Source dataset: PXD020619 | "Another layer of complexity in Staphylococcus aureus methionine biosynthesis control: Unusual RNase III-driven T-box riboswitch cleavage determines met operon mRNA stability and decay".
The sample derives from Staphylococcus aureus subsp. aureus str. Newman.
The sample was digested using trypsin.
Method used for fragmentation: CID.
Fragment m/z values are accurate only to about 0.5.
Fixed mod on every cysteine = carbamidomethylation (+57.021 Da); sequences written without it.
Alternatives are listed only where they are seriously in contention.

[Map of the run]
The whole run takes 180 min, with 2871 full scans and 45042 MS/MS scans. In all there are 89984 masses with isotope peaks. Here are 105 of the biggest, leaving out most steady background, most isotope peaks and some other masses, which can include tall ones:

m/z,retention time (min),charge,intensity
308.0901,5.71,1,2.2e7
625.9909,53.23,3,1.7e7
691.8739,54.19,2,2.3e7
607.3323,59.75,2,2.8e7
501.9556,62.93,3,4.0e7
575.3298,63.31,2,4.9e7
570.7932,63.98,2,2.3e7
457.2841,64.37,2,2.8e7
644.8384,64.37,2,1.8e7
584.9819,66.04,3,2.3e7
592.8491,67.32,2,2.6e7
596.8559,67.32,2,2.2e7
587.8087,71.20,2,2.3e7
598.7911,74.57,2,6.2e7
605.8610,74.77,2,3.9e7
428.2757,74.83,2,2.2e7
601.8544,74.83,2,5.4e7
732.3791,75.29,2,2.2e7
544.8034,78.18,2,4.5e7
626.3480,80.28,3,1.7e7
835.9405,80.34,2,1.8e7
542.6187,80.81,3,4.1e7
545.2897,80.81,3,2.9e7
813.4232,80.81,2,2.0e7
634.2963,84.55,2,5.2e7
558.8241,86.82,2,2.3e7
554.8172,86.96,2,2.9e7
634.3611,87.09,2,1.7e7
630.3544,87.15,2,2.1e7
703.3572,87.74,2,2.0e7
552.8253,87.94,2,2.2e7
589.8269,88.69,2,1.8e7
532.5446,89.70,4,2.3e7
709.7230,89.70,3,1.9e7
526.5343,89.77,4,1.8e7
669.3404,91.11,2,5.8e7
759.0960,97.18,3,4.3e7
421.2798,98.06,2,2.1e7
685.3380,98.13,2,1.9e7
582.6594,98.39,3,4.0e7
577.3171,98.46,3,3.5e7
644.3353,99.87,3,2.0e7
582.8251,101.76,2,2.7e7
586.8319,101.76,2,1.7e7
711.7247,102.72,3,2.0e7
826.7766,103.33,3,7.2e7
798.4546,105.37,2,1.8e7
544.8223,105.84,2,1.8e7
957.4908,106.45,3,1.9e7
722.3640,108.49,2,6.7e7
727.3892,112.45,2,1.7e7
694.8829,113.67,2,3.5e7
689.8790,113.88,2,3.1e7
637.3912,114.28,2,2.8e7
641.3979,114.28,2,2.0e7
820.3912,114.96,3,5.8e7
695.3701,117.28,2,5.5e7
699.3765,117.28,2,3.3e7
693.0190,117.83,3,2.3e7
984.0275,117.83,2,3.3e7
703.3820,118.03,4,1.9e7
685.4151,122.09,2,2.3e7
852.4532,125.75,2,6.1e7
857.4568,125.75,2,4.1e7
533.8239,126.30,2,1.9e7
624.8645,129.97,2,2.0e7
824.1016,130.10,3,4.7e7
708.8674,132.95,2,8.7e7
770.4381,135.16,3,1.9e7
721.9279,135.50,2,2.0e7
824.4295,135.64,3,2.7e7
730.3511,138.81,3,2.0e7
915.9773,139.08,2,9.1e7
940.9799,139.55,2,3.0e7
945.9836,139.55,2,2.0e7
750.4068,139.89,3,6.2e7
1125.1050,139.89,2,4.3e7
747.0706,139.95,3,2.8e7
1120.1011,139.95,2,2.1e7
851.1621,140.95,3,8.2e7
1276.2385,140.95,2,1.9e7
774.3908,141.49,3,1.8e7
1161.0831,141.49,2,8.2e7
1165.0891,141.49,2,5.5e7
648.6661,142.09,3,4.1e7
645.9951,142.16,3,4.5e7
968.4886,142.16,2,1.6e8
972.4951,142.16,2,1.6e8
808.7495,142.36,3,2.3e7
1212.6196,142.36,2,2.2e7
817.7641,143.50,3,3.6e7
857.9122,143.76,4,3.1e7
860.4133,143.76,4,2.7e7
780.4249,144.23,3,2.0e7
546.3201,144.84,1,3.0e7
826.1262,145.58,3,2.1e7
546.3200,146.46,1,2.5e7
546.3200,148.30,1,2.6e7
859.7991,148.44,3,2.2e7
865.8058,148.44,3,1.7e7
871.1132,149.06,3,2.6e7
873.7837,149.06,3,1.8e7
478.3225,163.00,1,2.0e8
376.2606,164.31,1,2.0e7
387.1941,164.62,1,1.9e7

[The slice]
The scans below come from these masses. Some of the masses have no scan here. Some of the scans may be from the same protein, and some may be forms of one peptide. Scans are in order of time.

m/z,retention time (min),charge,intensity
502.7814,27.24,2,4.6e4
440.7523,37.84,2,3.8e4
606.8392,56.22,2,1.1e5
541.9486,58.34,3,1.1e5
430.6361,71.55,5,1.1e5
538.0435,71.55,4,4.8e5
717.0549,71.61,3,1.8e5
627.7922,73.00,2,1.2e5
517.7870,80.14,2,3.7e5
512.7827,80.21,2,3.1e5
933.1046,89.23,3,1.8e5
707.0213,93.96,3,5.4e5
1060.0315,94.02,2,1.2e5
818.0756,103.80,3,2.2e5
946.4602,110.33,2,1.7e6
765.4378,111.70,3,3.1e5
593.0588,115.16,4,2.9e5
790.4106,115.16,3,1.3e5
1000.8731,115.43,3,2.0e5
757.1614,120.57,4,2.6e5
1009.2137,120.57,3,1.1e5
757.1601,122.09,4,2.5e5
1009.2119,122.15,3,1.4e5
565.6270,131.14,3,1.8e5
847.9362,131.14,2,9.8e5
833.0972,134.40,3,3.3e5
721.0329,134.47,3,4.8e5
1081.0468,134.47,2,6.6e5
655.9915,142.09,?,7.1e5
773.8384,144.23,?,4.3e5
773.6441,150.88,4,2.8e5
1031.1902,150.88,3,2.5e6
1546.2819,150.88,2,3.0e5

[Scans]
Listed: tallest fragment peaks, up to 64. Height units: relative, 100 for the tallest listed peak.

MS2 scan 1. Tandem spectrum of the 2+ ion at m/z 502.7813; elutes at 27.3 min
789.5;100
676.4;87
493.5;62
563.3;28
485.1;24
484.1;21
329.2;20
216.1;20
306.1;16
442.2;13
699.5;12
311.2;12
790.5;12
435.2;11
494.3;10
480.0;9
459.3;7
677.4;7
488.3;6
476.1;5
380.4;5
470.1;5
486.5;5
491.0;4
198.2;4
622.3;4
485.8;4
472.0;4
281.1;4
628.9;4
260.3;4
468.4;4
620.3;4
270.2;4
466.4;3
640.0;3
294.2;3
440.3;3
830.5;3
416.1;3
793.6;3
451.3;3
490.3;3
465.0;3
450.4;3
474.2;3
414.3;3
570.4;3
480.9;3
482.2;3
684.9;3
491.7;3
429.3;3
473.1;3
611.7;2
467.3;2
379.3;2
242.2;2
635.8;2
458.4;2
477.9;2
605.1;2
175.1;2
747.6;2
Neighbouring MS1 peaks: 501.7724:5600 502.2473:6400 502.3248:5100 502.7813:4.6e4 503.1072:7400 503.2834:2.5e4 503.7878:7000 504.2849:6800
Ranking:
#1 SKIIQEMR - 0.99
Source protein: Lysine--tRNA ligase (lysS, P67609)
Identified fragments: 175.1 -> y1; 198.2 -> b2-H2O; 216.1 -> b2; 306.1 -> y2; 311.2 -> b3-H2O; 329.2 -> b3; 414.3 -> a4; 435.2 -> y3; 442.2 -> b4; 493.5 -> p-H2O²⁺; 563.3 -> y4; 570.4 -> b5; 676.4 -> y5; 677.4 -> y5+i; 699.5 -> b6; 789.5 -> y6; 790.5 -> y6+i; 830.5 -> b7

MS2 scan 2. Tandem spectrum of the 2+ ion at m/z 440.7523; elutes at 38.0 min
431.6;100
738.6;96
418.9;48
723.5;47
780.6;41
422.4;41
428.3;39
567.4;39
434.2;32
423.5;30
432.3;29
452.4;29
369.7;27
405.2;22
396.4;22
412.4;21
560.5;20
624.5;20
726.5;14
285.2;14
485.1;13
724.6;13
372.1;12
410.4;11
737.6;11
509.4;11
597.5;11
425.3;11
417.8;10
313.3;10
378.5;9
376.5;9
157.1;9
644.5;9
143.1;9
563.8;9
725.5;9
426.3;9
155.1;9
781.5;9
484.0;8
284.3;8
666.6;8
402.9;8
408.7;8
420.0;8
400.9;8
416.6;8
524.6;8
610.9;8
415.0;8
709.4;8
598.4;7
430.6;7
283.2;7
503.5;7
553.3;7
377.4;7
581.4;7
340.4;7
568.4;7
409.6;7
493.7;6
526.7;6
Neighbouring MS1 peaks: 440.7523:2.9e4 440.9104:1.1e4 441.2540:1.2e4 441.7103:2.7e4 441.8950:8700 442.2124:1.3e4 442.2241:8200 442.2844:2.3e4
Ranking:
#1 AANDLLQK[Label:13C(6)15N(2)] - 0.99
Source protein: Uncharacterized protein (NWMN_2045, A0A0H3K9S4)
Identified fragments: 143.1 -> b2; 155.1 -> y1; 283.2 -> y2; 372.1 -> b4; 396.4 -> y3; 431.6 -> p-H2O²⁺; 509.4 -> y4; 581.4 -> b6-NH3; 598.4 -> b6; 624.5 -> y5; 709.4 -> b7-NH3; 726.5 -> b7; 738.6 -> y6

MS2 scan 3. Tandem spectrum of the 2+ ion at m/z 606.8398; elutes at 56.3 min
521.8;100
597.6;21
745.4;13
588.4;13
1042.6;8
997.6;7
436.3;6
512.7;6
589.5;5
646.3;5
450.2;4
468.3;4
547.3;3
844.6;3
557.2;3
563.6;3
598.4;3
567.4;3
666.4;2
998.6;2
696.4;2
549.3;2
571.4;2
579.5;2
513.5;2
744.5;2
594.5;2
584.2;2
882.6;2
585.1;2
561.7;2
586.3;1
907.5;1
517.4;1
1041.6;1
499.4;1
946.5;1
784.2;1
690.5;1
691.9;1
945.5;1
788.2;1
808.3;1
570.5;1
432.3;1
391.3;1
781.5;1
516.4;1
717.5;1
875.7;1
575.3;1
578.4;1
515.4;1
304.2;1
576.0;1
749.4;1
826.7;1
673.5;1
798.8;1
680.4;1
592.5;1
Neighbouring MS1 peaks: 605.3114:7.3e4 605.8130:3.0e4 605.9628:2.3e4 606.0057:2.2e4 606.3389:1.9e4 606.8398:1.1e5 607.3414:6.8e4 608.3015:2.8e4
Ranking:
#1 VAPTVVVDYNK[Label:13C(6)15N(2)] - 0.99
Source protein: Iron compound ABC transporter, iron compound-binding protein (NWMN_2185, A0A0H3KA04)
Identified fragments: 450.2 -> b5-H2O; 468.3 -> b5; 521.8 -> y9²⁺; 547.3 -> y4; 557.2 -> y10²⁺; 567.4 -> b6; 597.6 -> p-H2O²⁺; 646.3 -> y5; 666.4 -> b7; 745.4 -> y6; 844.6 -> y7; 1042.6 -> y9

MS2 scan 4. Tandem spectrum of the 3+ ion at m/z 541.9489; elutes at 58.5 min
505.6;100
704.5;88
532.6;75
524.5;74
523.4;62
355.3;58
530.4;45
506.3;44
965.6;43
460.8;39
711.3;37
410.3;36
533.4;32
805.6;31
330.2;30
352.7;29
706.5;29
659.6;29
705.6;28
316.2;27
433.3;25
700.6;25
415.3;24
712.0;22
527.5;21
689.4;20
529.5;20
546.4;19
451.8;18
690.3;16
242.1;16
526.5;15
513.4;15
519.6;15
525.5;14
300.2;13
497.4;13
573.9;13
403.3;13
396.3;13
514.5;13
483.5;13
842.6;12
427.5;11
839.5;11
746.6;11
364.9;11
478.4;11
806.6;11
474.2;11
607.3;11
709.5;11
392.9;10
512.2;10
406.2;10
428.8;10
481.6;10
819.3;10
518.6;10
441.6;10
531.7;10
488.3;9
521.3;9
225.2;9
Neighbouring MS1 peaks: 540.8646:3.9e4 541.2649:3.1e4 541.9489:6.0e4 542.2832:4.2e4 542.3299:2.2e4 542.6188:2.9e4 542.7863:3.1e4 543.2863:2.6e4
Ranking:
#1 SHAHIICTPEIFAK - 0.99
Source protein: Uncharacterized protein (NWMN_2223, A0A0H3KA32)
Identified fragments: 225.2 -> b2; 330.2 -> b6²⁺; 403.3 -> y7²⁺; 410.3 -> b7²⁺; 415.3 -> b4-H2O; 433.3 -> b4; 451.8 -> b8-H2O²⁺; 460.8 -> b8²⁺; 478.4 -> y4; 483.5 -> y8²⁺; 546.4 -> b5; 573.9 -> b10²⁺; 607.3 -> y5; 700.6 -> y12²⁺; 704.5 -> y6; 705.6 -> y6+i; 805.6 -> y7; 806.6 -> y7+i; 965.6 -> y8

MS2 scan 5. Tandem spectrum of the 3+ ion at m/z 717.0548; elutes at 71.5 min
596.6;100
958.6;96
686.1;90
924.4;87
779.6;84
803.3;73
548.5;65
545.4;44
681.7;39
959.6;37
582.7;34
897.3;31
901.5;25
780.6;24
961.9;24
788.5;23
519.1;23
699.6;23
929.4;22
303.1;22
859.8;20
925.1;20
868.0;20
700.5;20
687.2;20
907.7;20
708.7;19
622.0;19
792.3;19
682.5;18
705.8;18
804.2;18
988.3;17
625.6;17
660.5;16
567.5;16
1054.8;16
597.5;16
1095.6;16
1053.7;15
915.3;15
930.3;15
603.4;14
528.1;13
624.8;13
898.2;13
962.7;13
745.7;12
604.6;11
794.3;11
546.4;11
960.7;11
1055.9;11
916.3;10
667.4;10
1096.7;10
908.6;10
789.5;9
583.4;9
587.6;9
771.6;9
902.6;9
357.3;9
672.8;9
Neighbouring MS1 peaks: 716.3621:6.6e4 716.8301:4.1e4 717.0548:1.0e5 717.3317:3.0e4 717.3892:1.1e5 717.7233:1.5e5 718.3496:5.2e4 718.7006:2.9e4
Ranking:
#1 SLRPLPDKFHGLQDIEQR - 0.99
Source protein: Lysine--tRNA ligase (lysS, P67609)
Identified fragments: 303.1 -> y2; 357.3 -> b3; 519.1 -> b9-H2O²⁺; 528.1 -> b9²⁺; 545.4 -> y4; 546.4 -> y4+i; 548.5 -> y9²⁺; 567.5 -> b5; 587.6 -> b10-H2O²⁺; 596.6 -> b10²⁺; 622.0 -> y10²⁺; 624.8 -> b11²⁺; 660.5 -> y5; 681.7 -> b12²⁺; 686.1 -> y11²⁺; 745.7 -> b13²⁺; 779.6 -> b7; 780.6 -> b7+i; 788.5 -> y6; 789.5 -> y6+i; 792.3 -> y13²⁺; 803.3 -> b14²⁺; 859.8 -> b15²⁺; 897.3 -> y15²⁺; 901.5 -> y7; 902.6 -> y7+i; 907.7 -> b8; 908.6 -> b8+i; 924.4 -> b16²⁺; 958.6 -> y8; 959.6 -> y8+i; 988.3 -> b17²⁺; 1095.6 -> y9; 1096.7 -> y9+i

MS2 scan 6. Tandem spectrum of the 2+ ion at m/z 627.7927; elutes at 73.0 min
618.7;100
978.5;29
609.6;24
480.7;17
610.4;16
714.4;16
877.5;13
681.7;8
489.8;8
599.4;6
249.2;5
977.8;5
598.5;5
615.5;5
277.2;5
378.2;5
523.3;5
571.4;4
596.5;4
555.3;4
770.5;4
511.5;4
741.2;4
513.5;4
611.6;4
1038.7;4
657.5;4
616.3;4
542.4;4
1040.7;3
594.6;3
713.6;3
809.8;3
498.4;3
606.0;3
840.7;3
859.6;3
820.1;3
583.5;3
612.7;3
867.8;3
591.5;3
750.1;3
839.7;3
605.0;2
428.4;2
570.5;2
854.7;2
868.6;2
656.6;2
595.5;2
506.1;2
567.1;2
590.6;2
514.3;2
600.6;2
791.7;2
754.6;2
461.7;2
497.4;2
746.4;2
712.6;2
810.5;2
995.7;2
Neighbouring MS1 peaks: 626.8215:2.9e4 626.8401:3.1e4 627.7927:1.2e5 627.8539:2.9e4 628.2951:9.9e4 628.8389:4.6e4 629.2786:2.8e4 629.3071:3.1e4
Ranking:
#1 LYTYGDNWGR[Label:13C(6)15N(4)] - 0.99
Source protein: Iron compound ABC transporter, iron compound-binding protein (NWMN_2185, A0A0H3KA04)
Identified fragments: 249.2 -> a2; 277.2 -> b2; 378.2 -> b3; 428.4 -> y3; 480.7 -> y8-H2O²⁺; 523.3 -> b4-H2O; 542.4 -> y4; 598.5 -> b5; 618.7 -> p-H2O²⁺; 657.5 -> y5; 714.4 -> y6; 810.5 -> b7-NH3; 877.5 -> y7; 978.5 -> y8

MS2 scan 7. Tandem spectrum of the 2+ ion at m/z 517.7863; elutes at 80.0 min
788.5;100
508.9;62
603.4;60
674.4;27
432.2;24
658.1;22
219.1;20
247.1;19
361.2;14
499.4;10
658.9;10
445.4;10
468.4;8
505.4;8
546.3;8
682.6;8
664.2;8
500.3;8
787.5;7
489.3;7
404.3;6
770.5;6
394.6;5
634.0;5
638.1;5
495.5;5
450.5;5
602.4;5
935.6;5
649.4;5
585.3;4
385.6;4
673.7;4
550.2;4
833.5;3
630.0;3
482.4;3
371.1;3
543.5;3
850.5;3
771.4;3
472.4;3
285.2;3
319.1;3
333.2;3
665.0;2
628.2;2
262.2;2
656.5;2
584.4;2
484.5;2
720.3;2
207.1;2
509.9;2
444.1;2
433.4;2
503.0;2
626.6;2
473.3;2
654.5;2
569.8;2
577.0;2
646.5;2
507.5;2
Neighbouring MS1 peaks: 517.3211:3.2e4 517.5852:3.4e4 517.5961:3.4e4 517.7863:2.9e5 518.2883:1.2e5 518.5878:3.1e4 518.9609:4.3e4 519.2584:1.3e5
Ranking:
#1 VFNAGTFLR[Label:13C(6)15N(4)] - 0.99
Source protein: DUF1806 family protein (NWMN_0531, A0A0H3K6H0)
Identified fragments: 219.1 -> a2; 247.1 -> b2; 333.2 -> a3; 361.2 -> b3; 404.3 -> a4; 432.2 -> b4; 433.4 -> b4+i; 445.4 -> y3; 468.4 -> y8²⁺; 489.3 -> b5; 508.9 -> p-H2O²⁺; 546.3 -> y4; 585.3 -> y5-H2O; 603.4 -> y5; 656.5 -> y6-H2O; 674.4 -> y6; 770.5 -> y7-H2O; 788.5 -> y7; 833.5 -> b8-NH3; 850.5 -> b8; 935.6 -> y8

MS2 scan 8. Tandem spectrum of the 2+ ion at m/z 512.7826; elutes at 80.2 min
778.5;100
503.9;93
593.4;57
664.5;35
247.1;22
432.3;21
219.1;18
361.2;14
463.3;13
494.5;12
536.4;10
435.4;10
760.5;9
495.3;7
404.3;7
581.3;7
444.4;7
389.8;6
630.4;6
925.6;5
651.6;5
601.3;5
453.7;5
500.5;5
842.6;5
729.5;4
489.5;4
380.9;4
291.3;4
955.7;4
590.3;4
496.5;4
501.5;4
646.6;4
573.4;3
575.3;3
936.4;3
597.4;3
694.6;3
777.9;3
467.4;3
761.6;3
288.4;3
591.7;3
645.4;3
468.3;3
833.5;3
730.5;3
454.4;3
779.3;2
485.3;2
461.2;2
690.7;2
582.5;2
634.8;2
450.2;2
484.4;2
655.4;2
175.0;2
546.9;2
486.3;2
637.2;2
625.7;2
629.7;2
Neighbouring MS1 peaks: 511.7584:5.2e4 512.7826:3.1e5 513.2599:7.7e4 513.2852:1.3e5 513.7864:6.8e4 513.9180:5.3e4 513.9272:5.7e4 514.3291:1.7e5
Compared with scan 7, the neutral mass is about 10.01 Da lighter. Recurring here: that scan's b2, b3, b4 and b5. Moved by the same mass: scan 7's y3 to 435.4, y4 to 536.4, y5 to 593.4, y6 to 664.5, y7 to 778.5.
Ranking:
#1 VFNAGTFLR - 0.99
Source protein: DUF1806 family protein (NWMN_0531, A0A0H3K6H0)
Identified fragments: 219.1 -> a2; 247.1 -> b2; 288.4 -> y2; 361.2 -> b3; 404.3 -> a4; 432.3 -> b4; 435.4 -> y3; 463.3 -> y8²⁺; 489.5 -> b5; 503.9 -> p-H2O²⁺; 536.4 -> y4; 573.4 -> b6-NH3; 590.3 -> b6; 593.4 -> y5; 664.5 -> y6; 760.5 -> y7-H2O; 778.5 -> y7; 779.3 -> y7+i; 833.5 -> b8-NH3; 925.6 -> y8

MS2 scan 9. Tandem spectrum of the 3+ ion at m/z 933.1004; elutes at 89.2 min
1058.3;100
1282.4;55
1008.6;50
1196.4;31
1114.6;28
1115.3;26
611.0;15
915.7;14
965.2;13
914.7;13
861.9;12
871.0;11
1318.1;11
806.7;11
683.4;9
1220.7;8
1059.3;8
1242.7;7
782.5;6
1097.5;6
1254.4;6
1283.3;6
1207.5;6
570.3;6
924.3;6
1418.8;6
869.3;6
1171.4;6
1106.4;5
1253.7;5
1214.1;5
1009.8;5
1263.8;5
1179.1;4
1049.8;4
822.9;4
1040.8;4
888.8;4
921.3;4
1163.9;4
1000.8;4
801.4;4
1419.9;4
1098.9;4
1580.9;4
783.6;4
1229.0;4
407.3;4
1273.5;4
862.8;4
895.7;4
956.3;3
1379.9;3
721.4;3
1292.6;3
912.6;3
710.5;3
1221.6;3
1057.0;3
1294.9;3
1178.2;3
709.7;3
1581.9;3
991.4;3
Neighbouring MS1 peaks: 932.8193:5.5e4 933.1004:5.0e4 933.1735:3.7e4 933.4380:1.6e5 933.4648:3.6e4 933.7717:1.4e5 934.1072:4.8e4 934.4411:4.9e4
Ranking:
#1 YAGDYIVSTSEGK[Label:13C(6)15N(2)]PTPGYESTNMWK[Label:13C(6)15N(2)] - 0.99
Source protein: Iron compound ABC transporter, iron compound-binding protein (NWMN_2185, A0A0H3KA04)
Identified fragments: 407.3 -> b4; 570.3 -> b5; 611.0 -> y10²⁺; 683.4 -> b6; 782.5 -> b7; 783.6 -> b7+i; 806.7 -> y14²⁺; 861.9 -> y15-H2O²⁺; 871.0 -> y15²⁺; 914.7 -> y16²⁺; 965.2 -> y17²⁺; 1008.6 -> y18²⁺; 1058.3 -> y19²⁺; 1114.6 -> y20²⁺; 1196.4 -> y21²⁺; 1220.7 -> y10; 1221.6 -> y10+i; 1253.7 -> y22²⁺; 1282.4 -> y23²⁺; 1318.1 -> y24²⁺; 1379.9 -> b13; 1418.8 -> y12; 1419.9 -> y12+i

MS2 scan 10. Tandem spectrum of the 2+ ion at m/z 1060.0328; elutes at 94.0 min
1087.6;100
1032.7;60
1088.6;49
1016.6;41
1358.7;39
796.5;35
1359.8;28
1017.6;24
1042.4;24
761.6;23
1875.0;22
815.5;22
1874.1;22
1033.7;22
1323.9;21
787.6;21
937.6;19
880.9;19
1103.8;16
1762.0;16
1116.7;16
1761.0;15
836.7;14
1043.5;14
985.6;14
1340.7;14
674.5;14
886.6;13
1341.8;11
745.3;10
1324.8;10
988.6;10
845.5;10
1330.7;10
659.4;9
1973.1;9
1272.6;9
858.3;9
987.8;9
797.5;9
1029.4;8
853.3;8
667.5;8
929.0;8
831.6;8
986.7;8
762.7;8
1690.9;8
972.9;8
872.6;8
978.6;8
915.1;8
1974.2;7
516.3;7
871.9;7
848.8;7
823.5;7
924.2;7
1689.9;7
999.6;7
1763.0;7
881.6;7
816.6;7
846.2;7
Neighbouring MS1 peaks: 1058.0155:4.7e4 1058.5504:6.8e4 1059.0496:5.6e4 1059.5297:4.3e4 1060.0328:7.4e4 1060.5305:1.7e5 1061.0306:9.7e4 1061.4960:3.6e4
Ranking:
#1 AREYFEGYAPSSPSFALVK - 0.99
Source protein: Bacilliredoxin SAV1514 (SAV1514, Q99TX9)
Identified fragments: 667.5 -> b5; 761.6 -> y7; 762.7 -> y7+i; 796.5 -> b6; 797.5 -> b6+i; 831.6 -> y8-NH3; 845.5 -> b15²⁺; 848.8 -> y8; 937.6 -> b17²⁺ or y17-H2O²⁺; 988.6 -> a8; 999.6 -> b8-NH3; 1016.6 -> b8; 1017.6 -> b8+i; 1032.7 -> y10; 1033.7 -> y10+i; 1087.6 -> b9; 1088.6 -> b9+i; 1103.8 -> y11; 1323.9 -> y13; 1324.8 -> y13+i; 1340.7 -> b12-H2O; 1341.8 -> b12-H2O+i; 1358.7 -> b12; 1359.8 -> b12+i; 1689.9 -> b15; 1690.9 -> b15+i; 1761.0 -> b16; 1762.0 -> b16+i; 1874.1 -> b17 or y17-H2O; 1973.1 -> b18; 1974.2 -> b18+i

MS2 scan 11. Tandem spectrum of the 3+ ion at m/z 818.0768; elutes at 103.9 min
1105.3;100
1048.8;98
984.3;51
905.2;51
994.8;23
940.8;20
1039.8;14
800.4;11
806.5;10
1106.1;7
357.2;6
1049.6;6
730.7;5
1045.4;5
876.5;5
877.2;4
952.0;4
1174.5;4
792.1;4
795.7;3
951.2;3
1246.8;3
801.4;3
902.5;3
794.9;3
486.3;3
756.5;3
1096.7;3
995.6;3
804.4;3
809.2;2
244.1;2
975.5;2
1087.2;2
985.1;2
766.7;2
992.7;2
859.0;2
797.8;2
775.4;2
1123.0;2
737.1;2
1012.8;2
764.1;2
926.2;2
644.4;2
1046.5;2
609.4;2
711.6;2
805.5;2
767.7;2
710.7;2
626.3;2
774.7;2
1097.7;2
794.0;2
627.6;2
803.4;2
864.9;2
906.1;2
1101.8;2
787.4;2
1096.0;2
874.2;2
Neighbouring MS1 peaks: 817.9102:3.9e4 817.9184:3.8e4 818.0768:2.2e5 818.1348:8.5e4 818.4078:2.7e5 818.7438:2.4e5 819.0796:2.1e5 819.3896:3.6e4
Ranking:
#1 NEIESAGYEQLTTAEDVDKVLK - 0.90
Source protein: Bacilliredoxin SAV1514 (SAV1514, Q99TX9)
Identified fragments: 244.1 -> b2; 357.2 -> b3; 486.3 -> b4; 794.9 -> y14²⁺; 905.2 -> y16²⁺; 940.8 -> y17²⁺; 984.3 -> y18²⁺; 1039.8 -> y19-H2O²⁺; 1048.8 -> y19²⁺; 1105.3 -> y20²⁺

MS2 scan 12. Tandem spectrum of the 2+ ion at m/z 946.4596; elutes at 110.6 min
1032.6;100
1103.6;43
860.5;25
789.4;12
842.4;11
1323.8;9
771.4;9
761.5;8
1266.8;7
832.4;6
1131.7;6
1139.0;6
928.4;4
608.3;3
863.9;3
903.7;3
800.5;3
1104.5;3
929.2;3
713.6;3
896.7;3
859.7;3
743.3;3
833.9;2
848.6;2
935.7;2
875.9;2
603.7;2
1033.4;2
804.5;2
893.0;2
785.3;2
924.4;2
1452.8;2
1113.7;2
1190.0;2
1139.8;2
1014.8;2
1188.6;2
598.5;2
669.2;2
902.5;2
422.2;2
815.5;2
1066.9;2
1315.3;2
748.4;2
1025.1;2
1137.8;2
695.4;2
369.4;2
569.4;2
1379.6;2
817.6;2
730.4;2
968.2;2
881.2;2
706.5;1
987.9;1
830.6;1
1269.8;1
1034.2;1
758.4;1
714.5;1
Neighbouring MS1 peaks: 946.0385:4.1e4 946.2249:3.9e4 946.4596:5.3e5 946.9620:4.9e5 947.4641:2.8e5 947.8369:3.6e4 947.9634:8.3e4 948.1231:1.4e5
Against scan 10, this peptide measures about 227.15 Da lighter. Shared peaks include scan 10's y7, y8, y10, y11 and y13. Moved by the same mass: that scan's b8 to 789.4 (b6 here), b9 to 860.5 (b7 here), b12 to 1131.7 (b10 here).
Ranking:
#1 EYFEGYAPSSPSFALVK - 0.99
Source protein: Bacilliredoxin SAV1514 (SAV1514, Q99TX9)
Identified fragments: 608.3 -> b5-H2O; 761.5 -> y7; 771.4 -> b6-H2O; 789.4 -> b6; 800.5 -> y15²⁺; 832.4 -> a7; 842.4 -> b7-H2O; 848.6 -> y8; 860.5 -> b7; 935.7 -> y9; 1032.6 -> y10; 1103.6 -> y11; 1104.5 -> y11+i; 1131.7 -> b10; 1266.8 -> y12; 1323.8 -> y13; 1452.8 -> y14

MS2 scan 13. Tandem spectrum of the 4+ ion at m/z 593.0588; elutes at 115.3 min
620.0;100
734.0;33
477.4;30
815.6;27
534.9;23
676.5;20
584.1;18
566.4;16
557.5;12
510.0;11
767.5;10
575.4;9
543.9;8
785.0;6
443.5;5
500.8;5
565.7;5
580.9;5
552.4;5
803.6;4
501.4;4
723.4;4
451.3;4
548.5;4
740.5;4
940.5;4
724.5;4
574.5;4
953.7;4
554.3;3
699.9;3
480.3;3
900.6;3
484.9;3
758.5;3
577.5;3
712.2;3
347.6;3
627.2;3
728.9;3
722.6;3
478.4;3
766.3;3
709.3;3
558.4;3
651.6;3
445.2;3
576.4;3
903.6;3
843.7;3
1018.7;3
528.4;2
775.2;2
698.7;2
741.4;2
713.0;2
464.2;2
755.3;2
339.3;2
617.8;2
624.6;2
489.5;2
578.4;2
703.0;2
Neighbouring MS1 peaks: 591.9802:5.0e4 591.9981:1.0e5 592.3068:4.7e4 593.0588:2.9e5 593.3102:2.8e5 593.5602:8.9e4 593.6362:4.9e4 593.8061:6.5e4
Ranking:
#1 QKLQELYDLGIDPFGSKFDR - 0.99
Source protein: Lysine--tRNA ligase (lysS, P67609)
Identified fragments: 477.4 -> y8²⁺; 510.0 -> b8²⁺; 534.9 -> y9²⁺; 557.5 -> b9-H2O²⁺; 566.4 -> b9²⁺; 620.0 -> y11²⁺; 676.5 -> y12²⁺; 734.0 -> y13²⁺; 740.5 -> b6; 815.6 -> y14²⁺; 903.6 -> b7

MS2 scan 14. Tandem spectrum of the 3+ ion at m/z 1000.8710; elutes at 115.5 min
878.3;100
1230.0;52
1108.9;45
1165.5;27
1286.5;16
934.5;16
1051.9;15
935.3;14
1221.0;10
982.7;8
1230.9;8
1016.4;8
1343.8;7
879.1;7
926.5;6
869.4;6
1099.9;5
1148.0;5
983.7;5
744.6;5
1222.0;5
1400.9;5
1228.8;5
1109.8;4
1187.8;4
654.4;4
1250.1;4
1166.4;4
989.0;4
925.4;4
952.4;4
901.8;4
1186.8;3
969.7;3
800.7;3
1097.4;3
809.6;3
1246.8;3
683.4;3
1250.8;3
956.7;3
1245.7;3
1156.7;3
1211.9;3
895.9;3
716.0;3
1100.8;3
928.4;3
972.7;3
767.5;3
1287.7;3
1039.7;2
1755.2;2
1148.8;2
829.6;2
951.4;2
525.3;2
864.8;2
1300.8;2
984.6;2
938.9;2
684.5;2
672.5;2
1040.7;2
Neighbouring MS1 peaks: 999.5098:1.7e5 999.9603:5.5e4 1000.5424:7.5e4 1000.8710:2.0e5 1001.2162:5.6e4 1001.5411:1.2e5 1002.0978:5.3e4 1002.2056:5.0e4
Ranking:
#1 LSNNIEINAYIPGIGHN[Deamidated]LQEHSVVLVR - 0.50
#2 LSNNIEINAYIPGIGHNLQ[Deamidated]EHSVVLVR - 0.15
#3 LSNNIEIN[Deamidated]AYIPGIGHNLQEHSVVLVR - 0.10
The peaks do not settle the modification site.
Source protein: Small ribosomal subunit protein uS12 (rpsL, A6QEJ7), if the peptide is right
Identified fragments for the leading candidate: 672.5 -> y6; 809.6 -> y7; 878.3 -> y16²⁺; 934.5 -> y25³⁺; 951.4 -> b9-H2O; 969.7 -> b9; 1016.4 -> y18²⁺; 1051.9 -> y19²⁺; 1108.9 -> y20²⁺; 1165.5 -> b21²⁺ or y21²⁺; 1221.0 -> y22-H2O²⁺; 1230.0 -> y22²⁺; 1245.7 -> b11; 1286.5 -> y23²⁺; 1343.8 -> y24²⁺; 1400.9 -> y25²⁺

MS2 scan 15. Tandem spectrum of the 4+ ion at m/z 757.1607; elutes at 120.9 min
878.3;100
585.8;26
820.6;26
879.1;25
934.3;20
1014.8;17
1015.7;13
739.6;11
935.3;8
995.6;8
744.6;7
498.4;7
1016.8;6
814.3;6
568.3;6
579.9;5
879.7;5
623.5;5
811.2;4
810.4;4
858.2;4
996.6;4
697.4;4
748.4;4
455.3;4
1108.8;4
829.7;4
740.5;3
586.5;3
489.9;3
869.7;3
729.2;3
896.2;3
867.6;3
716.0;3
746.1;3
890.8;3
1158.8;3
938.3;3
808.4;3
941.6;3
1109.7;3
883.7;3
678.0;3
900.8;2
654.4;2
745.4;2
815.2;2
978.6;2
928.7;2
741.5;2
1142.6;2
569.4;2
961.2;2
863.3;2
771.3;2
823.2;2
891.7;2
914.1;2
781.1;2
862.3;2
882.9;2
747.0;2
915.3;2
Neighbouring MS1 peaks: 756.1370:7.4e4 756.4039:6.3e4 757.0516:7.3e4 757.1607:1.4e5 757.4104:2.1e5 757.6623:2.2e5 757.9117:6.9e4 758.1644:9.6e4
Ranking:
#1 [Delta:H(2)C(2)]-LSNNIEINAYIPGIGHNLQEHSVVLVR - 0.85
Source protein: Small ribosomal subunit protein uS12 (rpsL, A6QEJ7)
Identified fragments: 455.3 -> b4; 568.3 -> b5; 569.4 -> b5+i; 585.8 -> y16³⁺; 654.4 -> y6-H2O; 697.4 -> b6; 739.6 -> y20³⁺; 744.6 -> y13²⁺; 820.6 -> y15-H2O²⁺ or y22³⁺; 878.3 -> y16²⁺; 995.6 -> b9; 996.6 -> b9+i

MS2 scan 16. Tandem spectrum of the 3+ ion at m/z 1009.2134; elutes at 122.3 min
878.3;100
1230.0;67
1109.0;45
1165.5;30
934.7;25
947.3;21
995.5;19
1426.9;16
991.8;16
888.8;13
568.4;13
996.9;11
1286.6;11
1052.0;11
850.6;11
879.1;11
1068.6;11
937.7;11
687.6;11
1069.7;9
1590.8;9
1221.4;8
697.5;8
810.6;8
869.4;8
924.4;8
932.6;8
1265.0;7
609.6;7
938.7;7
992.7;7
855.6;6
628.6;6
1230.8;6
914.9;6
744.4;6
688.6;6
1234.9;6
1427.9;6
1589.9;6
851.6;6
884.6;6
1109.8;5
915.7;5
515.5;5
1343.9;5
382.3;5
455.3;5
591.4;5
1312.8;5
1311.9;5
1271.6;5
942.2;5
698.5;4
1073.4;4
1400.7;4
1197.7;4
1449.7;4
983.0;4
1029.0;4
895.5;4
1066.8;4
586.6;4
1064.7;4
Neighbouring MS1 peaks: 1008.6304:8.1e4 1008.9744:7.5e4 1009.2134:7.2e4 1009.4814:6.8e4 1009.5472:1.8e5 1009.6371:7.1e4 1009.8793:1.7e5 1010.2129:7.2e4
Same neutral mass as scan 15, at another charge. The peaks in common include that scan's b4, b5, b6, b9, y13²⁺ and y16²⁺.
Ranking:
#1 [Delta:H(2)C(2)]-LSNNIEINAYIPGIGHNLQEHSVVLVR - 0.85
Source protein: Small ribosomal subunit protein uS12 (rpsL, A6QEJ7)
Identified fragments: 455.3 -> b4; 568.4 -> b5; 697.5 -> b6; 698.5 -> b6+i; 744.4 -> y13²⁺; 810.6 -> b7; 878.3 -> y16²⁺; 934.7 -> y17²⁺; 995.5 -> b9; 1052.0 -> y19²⁺; 1066.8 -> y9; 1109.0 -> y20²⁺ or b20²⁺; 1165.5 -> y21²⁺; 1221.4 -> b22²⁺; 1230.0 -> y22²⁺; 1271.6 -> b11; 1286.6 -> y23²⁺

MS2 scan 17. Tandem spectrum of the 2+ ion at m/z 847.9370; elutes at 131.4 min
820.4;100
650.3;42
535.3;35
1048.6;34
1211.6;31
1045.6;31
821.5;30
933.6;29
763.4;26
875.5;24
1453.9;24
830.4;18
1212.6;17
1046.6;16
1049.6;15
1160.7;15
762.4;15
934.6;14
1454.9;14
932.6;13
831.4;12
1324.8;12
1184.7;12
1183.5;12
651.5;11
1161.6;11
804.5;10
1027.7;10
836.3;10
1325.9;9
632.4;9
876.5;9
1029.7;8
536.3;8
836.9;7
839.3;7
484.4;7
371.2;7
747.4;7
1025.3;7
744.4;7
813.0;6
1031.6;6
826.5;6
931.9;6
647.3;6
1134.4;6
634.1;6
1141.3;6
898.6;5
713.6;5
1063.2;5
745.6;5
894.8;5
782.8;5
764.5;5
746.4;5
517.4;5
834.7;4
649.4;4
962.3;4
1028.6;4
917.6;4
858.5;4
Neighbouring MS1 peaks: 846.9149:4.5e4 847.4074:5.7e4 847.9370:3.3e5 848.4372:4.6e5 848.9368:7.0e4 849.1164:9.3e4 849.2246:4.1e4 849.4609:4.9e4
Ranking:
#1 LQELYDLGIDPFGSK - 0.99
Source protein: Lysine--tRNA ligase (lysS, P67609)
Identified fragments: 371.2 -> b3; 484.4 -> b4; 517.4 -> y5-H2O; 535.3 -> y5; 536.3 -> y5+i; 632.4 -> y6-H2O; 647.3 -> b5; 650.3 -> y6; 651.5 -> y6+i; 744.4 -> b6-H2O; 762.4 -> b6; 763.4 -> y7; 764.5 -> y7+i; 820.4 -> y8; 821.5 -> y8+i; 858.5 -> b7-NH3; 875.5 -> b7; 876.5 -> b7+i; 932.6 -> b8; 933.6 -> y9; 934.6 -> y9+i; 1027.7 -> b9-H2O; 1031.6 -> y10-NH3; 1045.6 -> b9; 1046.6 -> b9+i; 1048.6 -> y10; 1049.6 -> y10+i; 1160.7 -> b10; 1161.6 -> b10+i; 1211.6 -> y11; 1212.6 -> y11+i; 1324.8 -> y12; 1325.9 -> y12+i; 1453.9 -> y13; 1454.9 -> y13+i

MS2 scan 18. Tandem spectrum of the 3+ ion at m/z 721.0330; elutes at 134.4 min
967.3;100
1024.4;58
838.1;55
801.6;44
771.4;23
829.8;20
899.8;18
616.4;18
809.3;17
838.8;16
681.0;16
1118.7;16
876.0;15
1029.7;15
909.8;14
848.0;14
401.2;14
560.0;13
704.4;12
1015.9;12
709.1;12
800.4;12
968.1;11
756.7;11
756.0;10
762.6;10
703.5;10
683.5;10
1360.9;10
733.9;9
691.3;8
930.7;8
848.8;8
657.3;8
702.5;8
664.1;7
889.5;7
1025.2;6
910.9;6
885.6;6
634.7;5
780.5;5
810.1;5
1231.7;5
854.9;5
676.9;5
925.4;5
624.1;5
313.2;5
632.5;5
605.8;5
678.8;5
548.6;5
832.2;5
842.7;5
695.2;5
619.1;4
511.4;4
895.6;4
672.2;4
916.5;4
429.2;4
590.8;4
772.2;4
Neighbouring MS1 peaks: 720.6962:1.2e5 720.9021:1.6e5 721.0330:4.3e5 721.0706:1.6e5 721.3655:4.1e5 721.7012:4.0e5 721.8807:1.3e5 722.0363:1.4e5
Ranking:
#1 LPNLPYAYDALEPYIDQR[Label:13C(6)15N(4)] - 0.85
Source protein: Superoxide dismutase [Mn/Fe] 2 (sodM, P66830)
Identified fragments: 313.2 -> y2; 560.0 -> b10²⁺; 616.4 -> b11²⁺; 681.0 -> b12²⁺; 704.4 -> y5; 801.6 -> y6; 930.7 -> y7; 967.3 -> y16-H2O²⁺; 1024.4 -> y17²⁺; 1118.7 -> b10; 1231.7 -> b11; 1360.9 -> b12

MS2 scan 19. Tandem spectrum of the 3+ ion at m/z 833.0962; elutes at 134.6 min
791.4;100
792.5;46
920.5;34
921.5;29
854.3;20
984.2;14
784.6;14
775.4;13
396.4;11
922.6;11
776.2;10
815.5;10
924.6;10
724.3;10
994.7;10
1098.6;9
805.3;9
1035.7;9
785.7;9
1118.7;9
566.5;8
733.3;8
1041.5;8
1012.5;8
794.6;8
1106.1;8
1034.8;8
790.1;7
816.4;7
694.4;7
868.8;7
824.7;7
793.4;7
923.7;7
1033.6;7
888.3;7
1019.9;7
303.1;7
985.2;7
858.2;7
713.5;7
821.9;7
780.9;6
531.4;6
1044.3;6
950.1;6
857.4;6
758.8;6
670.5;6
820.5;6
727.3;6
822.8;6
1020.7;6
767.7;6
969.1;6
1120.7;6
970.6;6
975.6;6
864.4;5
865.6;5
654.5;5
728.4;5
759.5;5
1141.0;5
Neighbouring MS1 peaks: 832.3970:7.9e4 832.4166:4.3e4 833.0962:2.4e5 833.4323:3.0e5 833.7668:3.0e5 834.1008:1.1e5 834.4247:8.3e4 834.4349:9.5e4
Ranking:
#1 AFKLPNLPYAYDALEPYIDQR - 0.99
Source protein: Superoxide dismutase [Mn/Fe] 2 (sodM, P66830)
Identified fragments: 303.1 -> y2; 396.4 -> y6²⁺; 531.4 -> y4; 694.4 -> y5; 724.3 -> b13-H2O²⁺ or b13-NH3²⁺; 733.3 -> b13²⁺; 784.6 -> b7; 791.4 -> y6; 792.5 -> y6+i; 854.3 -> b15²⁺; 857.4 -> y14²⁺; 920.5 -> y7; 984.2 -> b17²⁺; 1033.6 -> y8

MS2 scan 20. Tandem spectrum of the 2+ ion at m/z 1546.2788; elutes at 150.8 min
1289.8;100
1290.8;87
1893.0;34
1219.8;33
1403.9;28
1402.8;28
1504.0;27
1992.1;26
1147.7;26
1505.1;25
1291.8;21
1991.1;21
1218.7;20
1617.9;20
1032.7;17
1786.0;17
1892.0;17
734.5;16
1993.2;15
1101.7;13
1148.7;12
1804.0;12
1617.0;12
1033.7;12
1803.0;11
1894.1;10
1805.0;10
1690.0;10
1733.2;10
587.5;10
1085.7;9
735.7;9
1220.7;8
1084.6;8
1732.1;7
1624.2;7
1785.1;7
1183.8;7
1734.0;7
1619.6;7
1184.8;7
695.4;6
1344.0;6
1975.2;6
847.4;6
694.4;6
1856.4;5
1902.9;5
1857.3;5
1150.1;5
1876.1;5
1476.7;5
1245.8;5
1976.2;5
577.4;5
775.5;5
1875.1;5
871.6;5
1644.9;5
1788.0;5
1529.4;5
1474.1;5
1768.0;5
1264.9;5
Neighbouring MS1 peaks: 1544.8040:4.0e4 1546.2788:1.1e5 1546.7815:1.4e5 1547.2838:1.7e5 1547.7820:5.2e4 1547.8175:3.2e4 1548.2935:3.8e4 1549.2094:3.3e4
Ranking:
#1 GYAVGGGNVLNVVCDLTIAADNAIFGQTGPK - 0.90
Source protein: 1,4-dihydroxy-2-naphthoyl-CoA synthase (menB, Q99V48)
Identified fragments: 587.5 -> y6; 734.5 -> y7; 735.7 -> y7+i; 775.5 -> b9; 871.6 -> b10-NH3; 1032.7 -> y10; 1033.7 -> y10+i; 1084.6 -> b12-NH3; 1101.7 -> b12; 1147.7 -> y11; 1148.7 -> y11+i; 1183.8 -> b13-NH3; 1184.8 -> b13-NH3+i; 1218.7 -> y12; 1289.8 -> y13; 1290.8 -> y13+i; 1402.8 -> y14; 1403.9 -> y14+i; 1504.0 -> y15; 1505.1 -> y15+i; 1617.0 -> y16; 1690.0 -> b17; 1732.1 -> y17; 1785.1 -> b18-H2O; 1786.0 -> b18-NH3; 1803.0 -> b18; 1804.0 -> b18+i; 1875.1 -> y18-NH3; 1876.1 -> y18-NH3+i; 1892.0 -> y18; 1991.1 -> y19; 1992.1 -> y19+i

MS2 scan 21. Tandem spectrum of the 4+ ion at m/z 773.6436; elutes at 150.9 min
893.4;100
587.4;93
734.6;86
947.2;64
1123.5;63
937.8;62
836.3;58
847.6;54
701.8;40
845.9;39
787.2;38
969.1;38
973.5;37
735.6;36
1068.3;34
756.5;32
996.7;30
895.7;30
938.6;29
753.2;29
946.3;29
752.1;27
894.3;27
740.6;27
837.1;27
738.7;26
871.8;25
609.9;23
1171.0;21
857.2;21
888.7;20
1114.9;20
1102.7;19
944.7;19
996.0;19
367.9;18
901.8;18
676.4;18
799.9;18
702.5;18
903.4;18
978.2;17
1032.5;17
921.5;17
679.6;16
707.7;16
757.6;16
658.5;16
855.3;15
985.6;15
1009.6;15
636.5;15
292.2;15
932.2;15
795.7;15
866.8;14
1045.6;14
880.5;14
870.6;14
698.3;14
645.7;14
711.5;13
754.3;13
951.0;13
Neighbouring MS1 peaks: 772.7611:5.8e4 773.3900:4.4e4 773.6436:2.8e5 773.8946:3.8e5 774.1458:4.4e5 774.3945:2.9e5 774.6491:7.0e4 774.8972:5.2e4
The same neutral mass as scan 20, at another charge and at about the same time. Recurring here: scan 20's y6, y7 and y10.
Ranking:
#1 GYAVGGGNVLNVVCDLTIAADNAIFGQTGPK - 0.99
Source protein: 1,4-dihydroxy-2-naphthoyl-CoA synthase (menB, Q99V48)
Identified fragments: 292.2 -> b3; 367.9 -> y7²⁺; 587.4 -> y6; 609.9 -> y12²⁺; 645.7 -> y13²⁺; 658.5 -> b8-H2O; 676.4 -> b8; 734.6 -> y7; 735.6 -> y7+i; 738.7 -> b15²⁺; 847.6 -> y8; 866.8 -> y17²⁺; 870.6 -> b10-H2O; 888.7 -> b10; 893.4 -> b18-H2O²⁺; 937.8 -> b19²⁺; 973.5 -> b20²⁺; 985.6 -> b11-NH3; 996.0 -> y19²⁺; 1032.5 -> y10; 1045.6 -> y20²⁺; 1102.7 -> y21²⁺; 1123.5 -> b23²⁺

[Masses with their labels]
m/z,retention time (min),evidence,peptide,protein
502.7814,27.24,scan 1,SKIIQEMR,lysS
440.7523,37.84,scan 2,AANDLLQK[Label:13C(6)15N(2)],Uncharacterized protein (A0A0H3K9S4)
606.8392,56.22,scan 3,VAPTVVVDYNK[Label:13C(6)15N(2)],"Iron compound ABC transporter, iron compound-binding protein (A0A0H3KA04)"
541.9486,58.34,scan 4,SHAHIICTPEIFAK,Uncharacterized protein (A0A0H3KA32)
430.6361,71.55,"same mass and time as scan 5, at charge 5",SLRPLPDKFHGLQDIEQR,lysS
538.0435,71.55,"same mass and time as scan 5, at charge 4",SLRPLPDKFHGLQDIEQR,lysS
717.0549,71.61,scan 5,SLRPLPDKFHGLQDIEQR,lysS
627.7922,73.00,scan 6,LYTYGDNWGR[Label:13C(6)15N(4)],"Iron compound ABC transporter, iron compound-binding protein (A0A0H3KA04)"
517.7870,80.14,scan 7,VFNAGTFLR[Label:13C(6)15N(4)],DUF1806 family protein (A0A0H3K6H0)
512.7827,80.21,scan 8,VFNAGTFLR,DUF1806 family protein (A0A0H3K6H0)
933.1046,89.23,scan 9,YAGDYIVSTSEGK[Label:13C(6)15N(2)]PTPGYESTNMWK[Label:13C(6)15N(2)],"Iron compound ABC transporter, iron compound-binding protein (A0A0H3KA04)"
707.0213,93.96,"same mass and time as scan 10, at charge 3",AREYFEGYAPSSPSFALVK,SAV1514
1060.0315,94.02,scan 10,AREYFEGYAPSSPSFALVK,SAV1514
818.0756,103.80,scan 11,NEIESAGYEQLTTAEDVDKVLK,SAV1514
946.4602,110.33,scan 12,EYFEGYAPSSPSFALVK,SAV1514
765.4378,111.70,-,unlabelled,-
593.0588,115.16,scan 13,QKLQELYDLGIDPFGSKFDR,lysS
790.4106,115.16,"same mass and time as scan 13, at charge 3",QKLQELYDLGIDPFGSKFDR,lysS
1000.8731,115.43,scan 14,LSNNIEINAYIPGIGHN[Deamidated]LQEHSVVLVR (uncertain),"rpsL, if the peptide is right"
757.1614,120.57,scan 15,[Delta:H(2)C(2)]-LSNNIEINAYIPGIGHNLQEHSVVLVR,rpsL
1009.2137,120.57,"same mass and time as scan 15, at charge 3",[Delta:H(2)C(2)]-LSNNIEINAYIPGIGHNLQEHSVVLVR,rpsL
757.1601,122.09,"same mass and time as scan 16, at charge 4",[Delta:H(2)C(2)]-LSNNIEINAYIPGIGHNLQEHSVVLVR,rpsL
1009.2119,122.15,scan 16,[Delta:H(2)C(2)]-LSNNIEINAYIPGIGHNLQEHSVVLVR,rpsL
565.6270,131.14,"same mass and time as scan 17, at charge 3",LQELYDLGIDPFGSK,lysS
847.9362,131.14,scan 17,LQELYDLGIDPFGSK,lysS
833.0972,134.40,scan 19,AFKLPNLPYAYDALEPYIDQR,sodM
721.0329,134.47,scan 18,LPNLPYAYDALEPYIDQR[Label:13C(6)15N(4)],sodM
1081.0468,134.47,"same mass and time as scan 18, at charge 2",LPNLPYAYDALEPYIDQR[Label:13C(6)15N(4)],sodM
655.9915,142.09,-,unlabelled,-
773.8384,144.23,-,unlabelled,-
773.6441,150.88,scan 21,GYAVGGGNVLNVVCDLTIAADNAIFGQTGPK,menB
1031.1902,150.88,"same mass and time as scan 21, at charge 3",GYAVGGGNVLNVVCDLTIAADNAIFGQTGPK,menB
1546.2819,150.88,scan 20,GYAVGGGNVLNVVCDLTIAADNAIFGQTGPK,menB

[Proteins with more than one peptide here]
- Scans 1, 5, 13 and 17: 4 peptides of Lysine--tRNA ligase (lysS, P67609). These scans cover residues 14-33, 141-158 and 180-187 of its 495 residues.
- Scans 3, 6 and 9: 3 peptides of Iron compound ABC transporter, iron compound-binding protein (NWMN_2185, A0A0H3KA04). These scans cover residues 122-132, 190-199 and 236-260 of its 302 residues.
- Scans 10, 11 and 12: 3 peptides of Bacilliredoxin SAV1514 (SAV1514, Q99TX9). These scans cover residues 18-39 and 91-109 of its 145 residues.
- Scans 18 and 19: 2 peptides of Superoxide dismutase [Mn/Fe] 2 (sodM, P66830). These scans cover residues 2-22 of its 199 residues.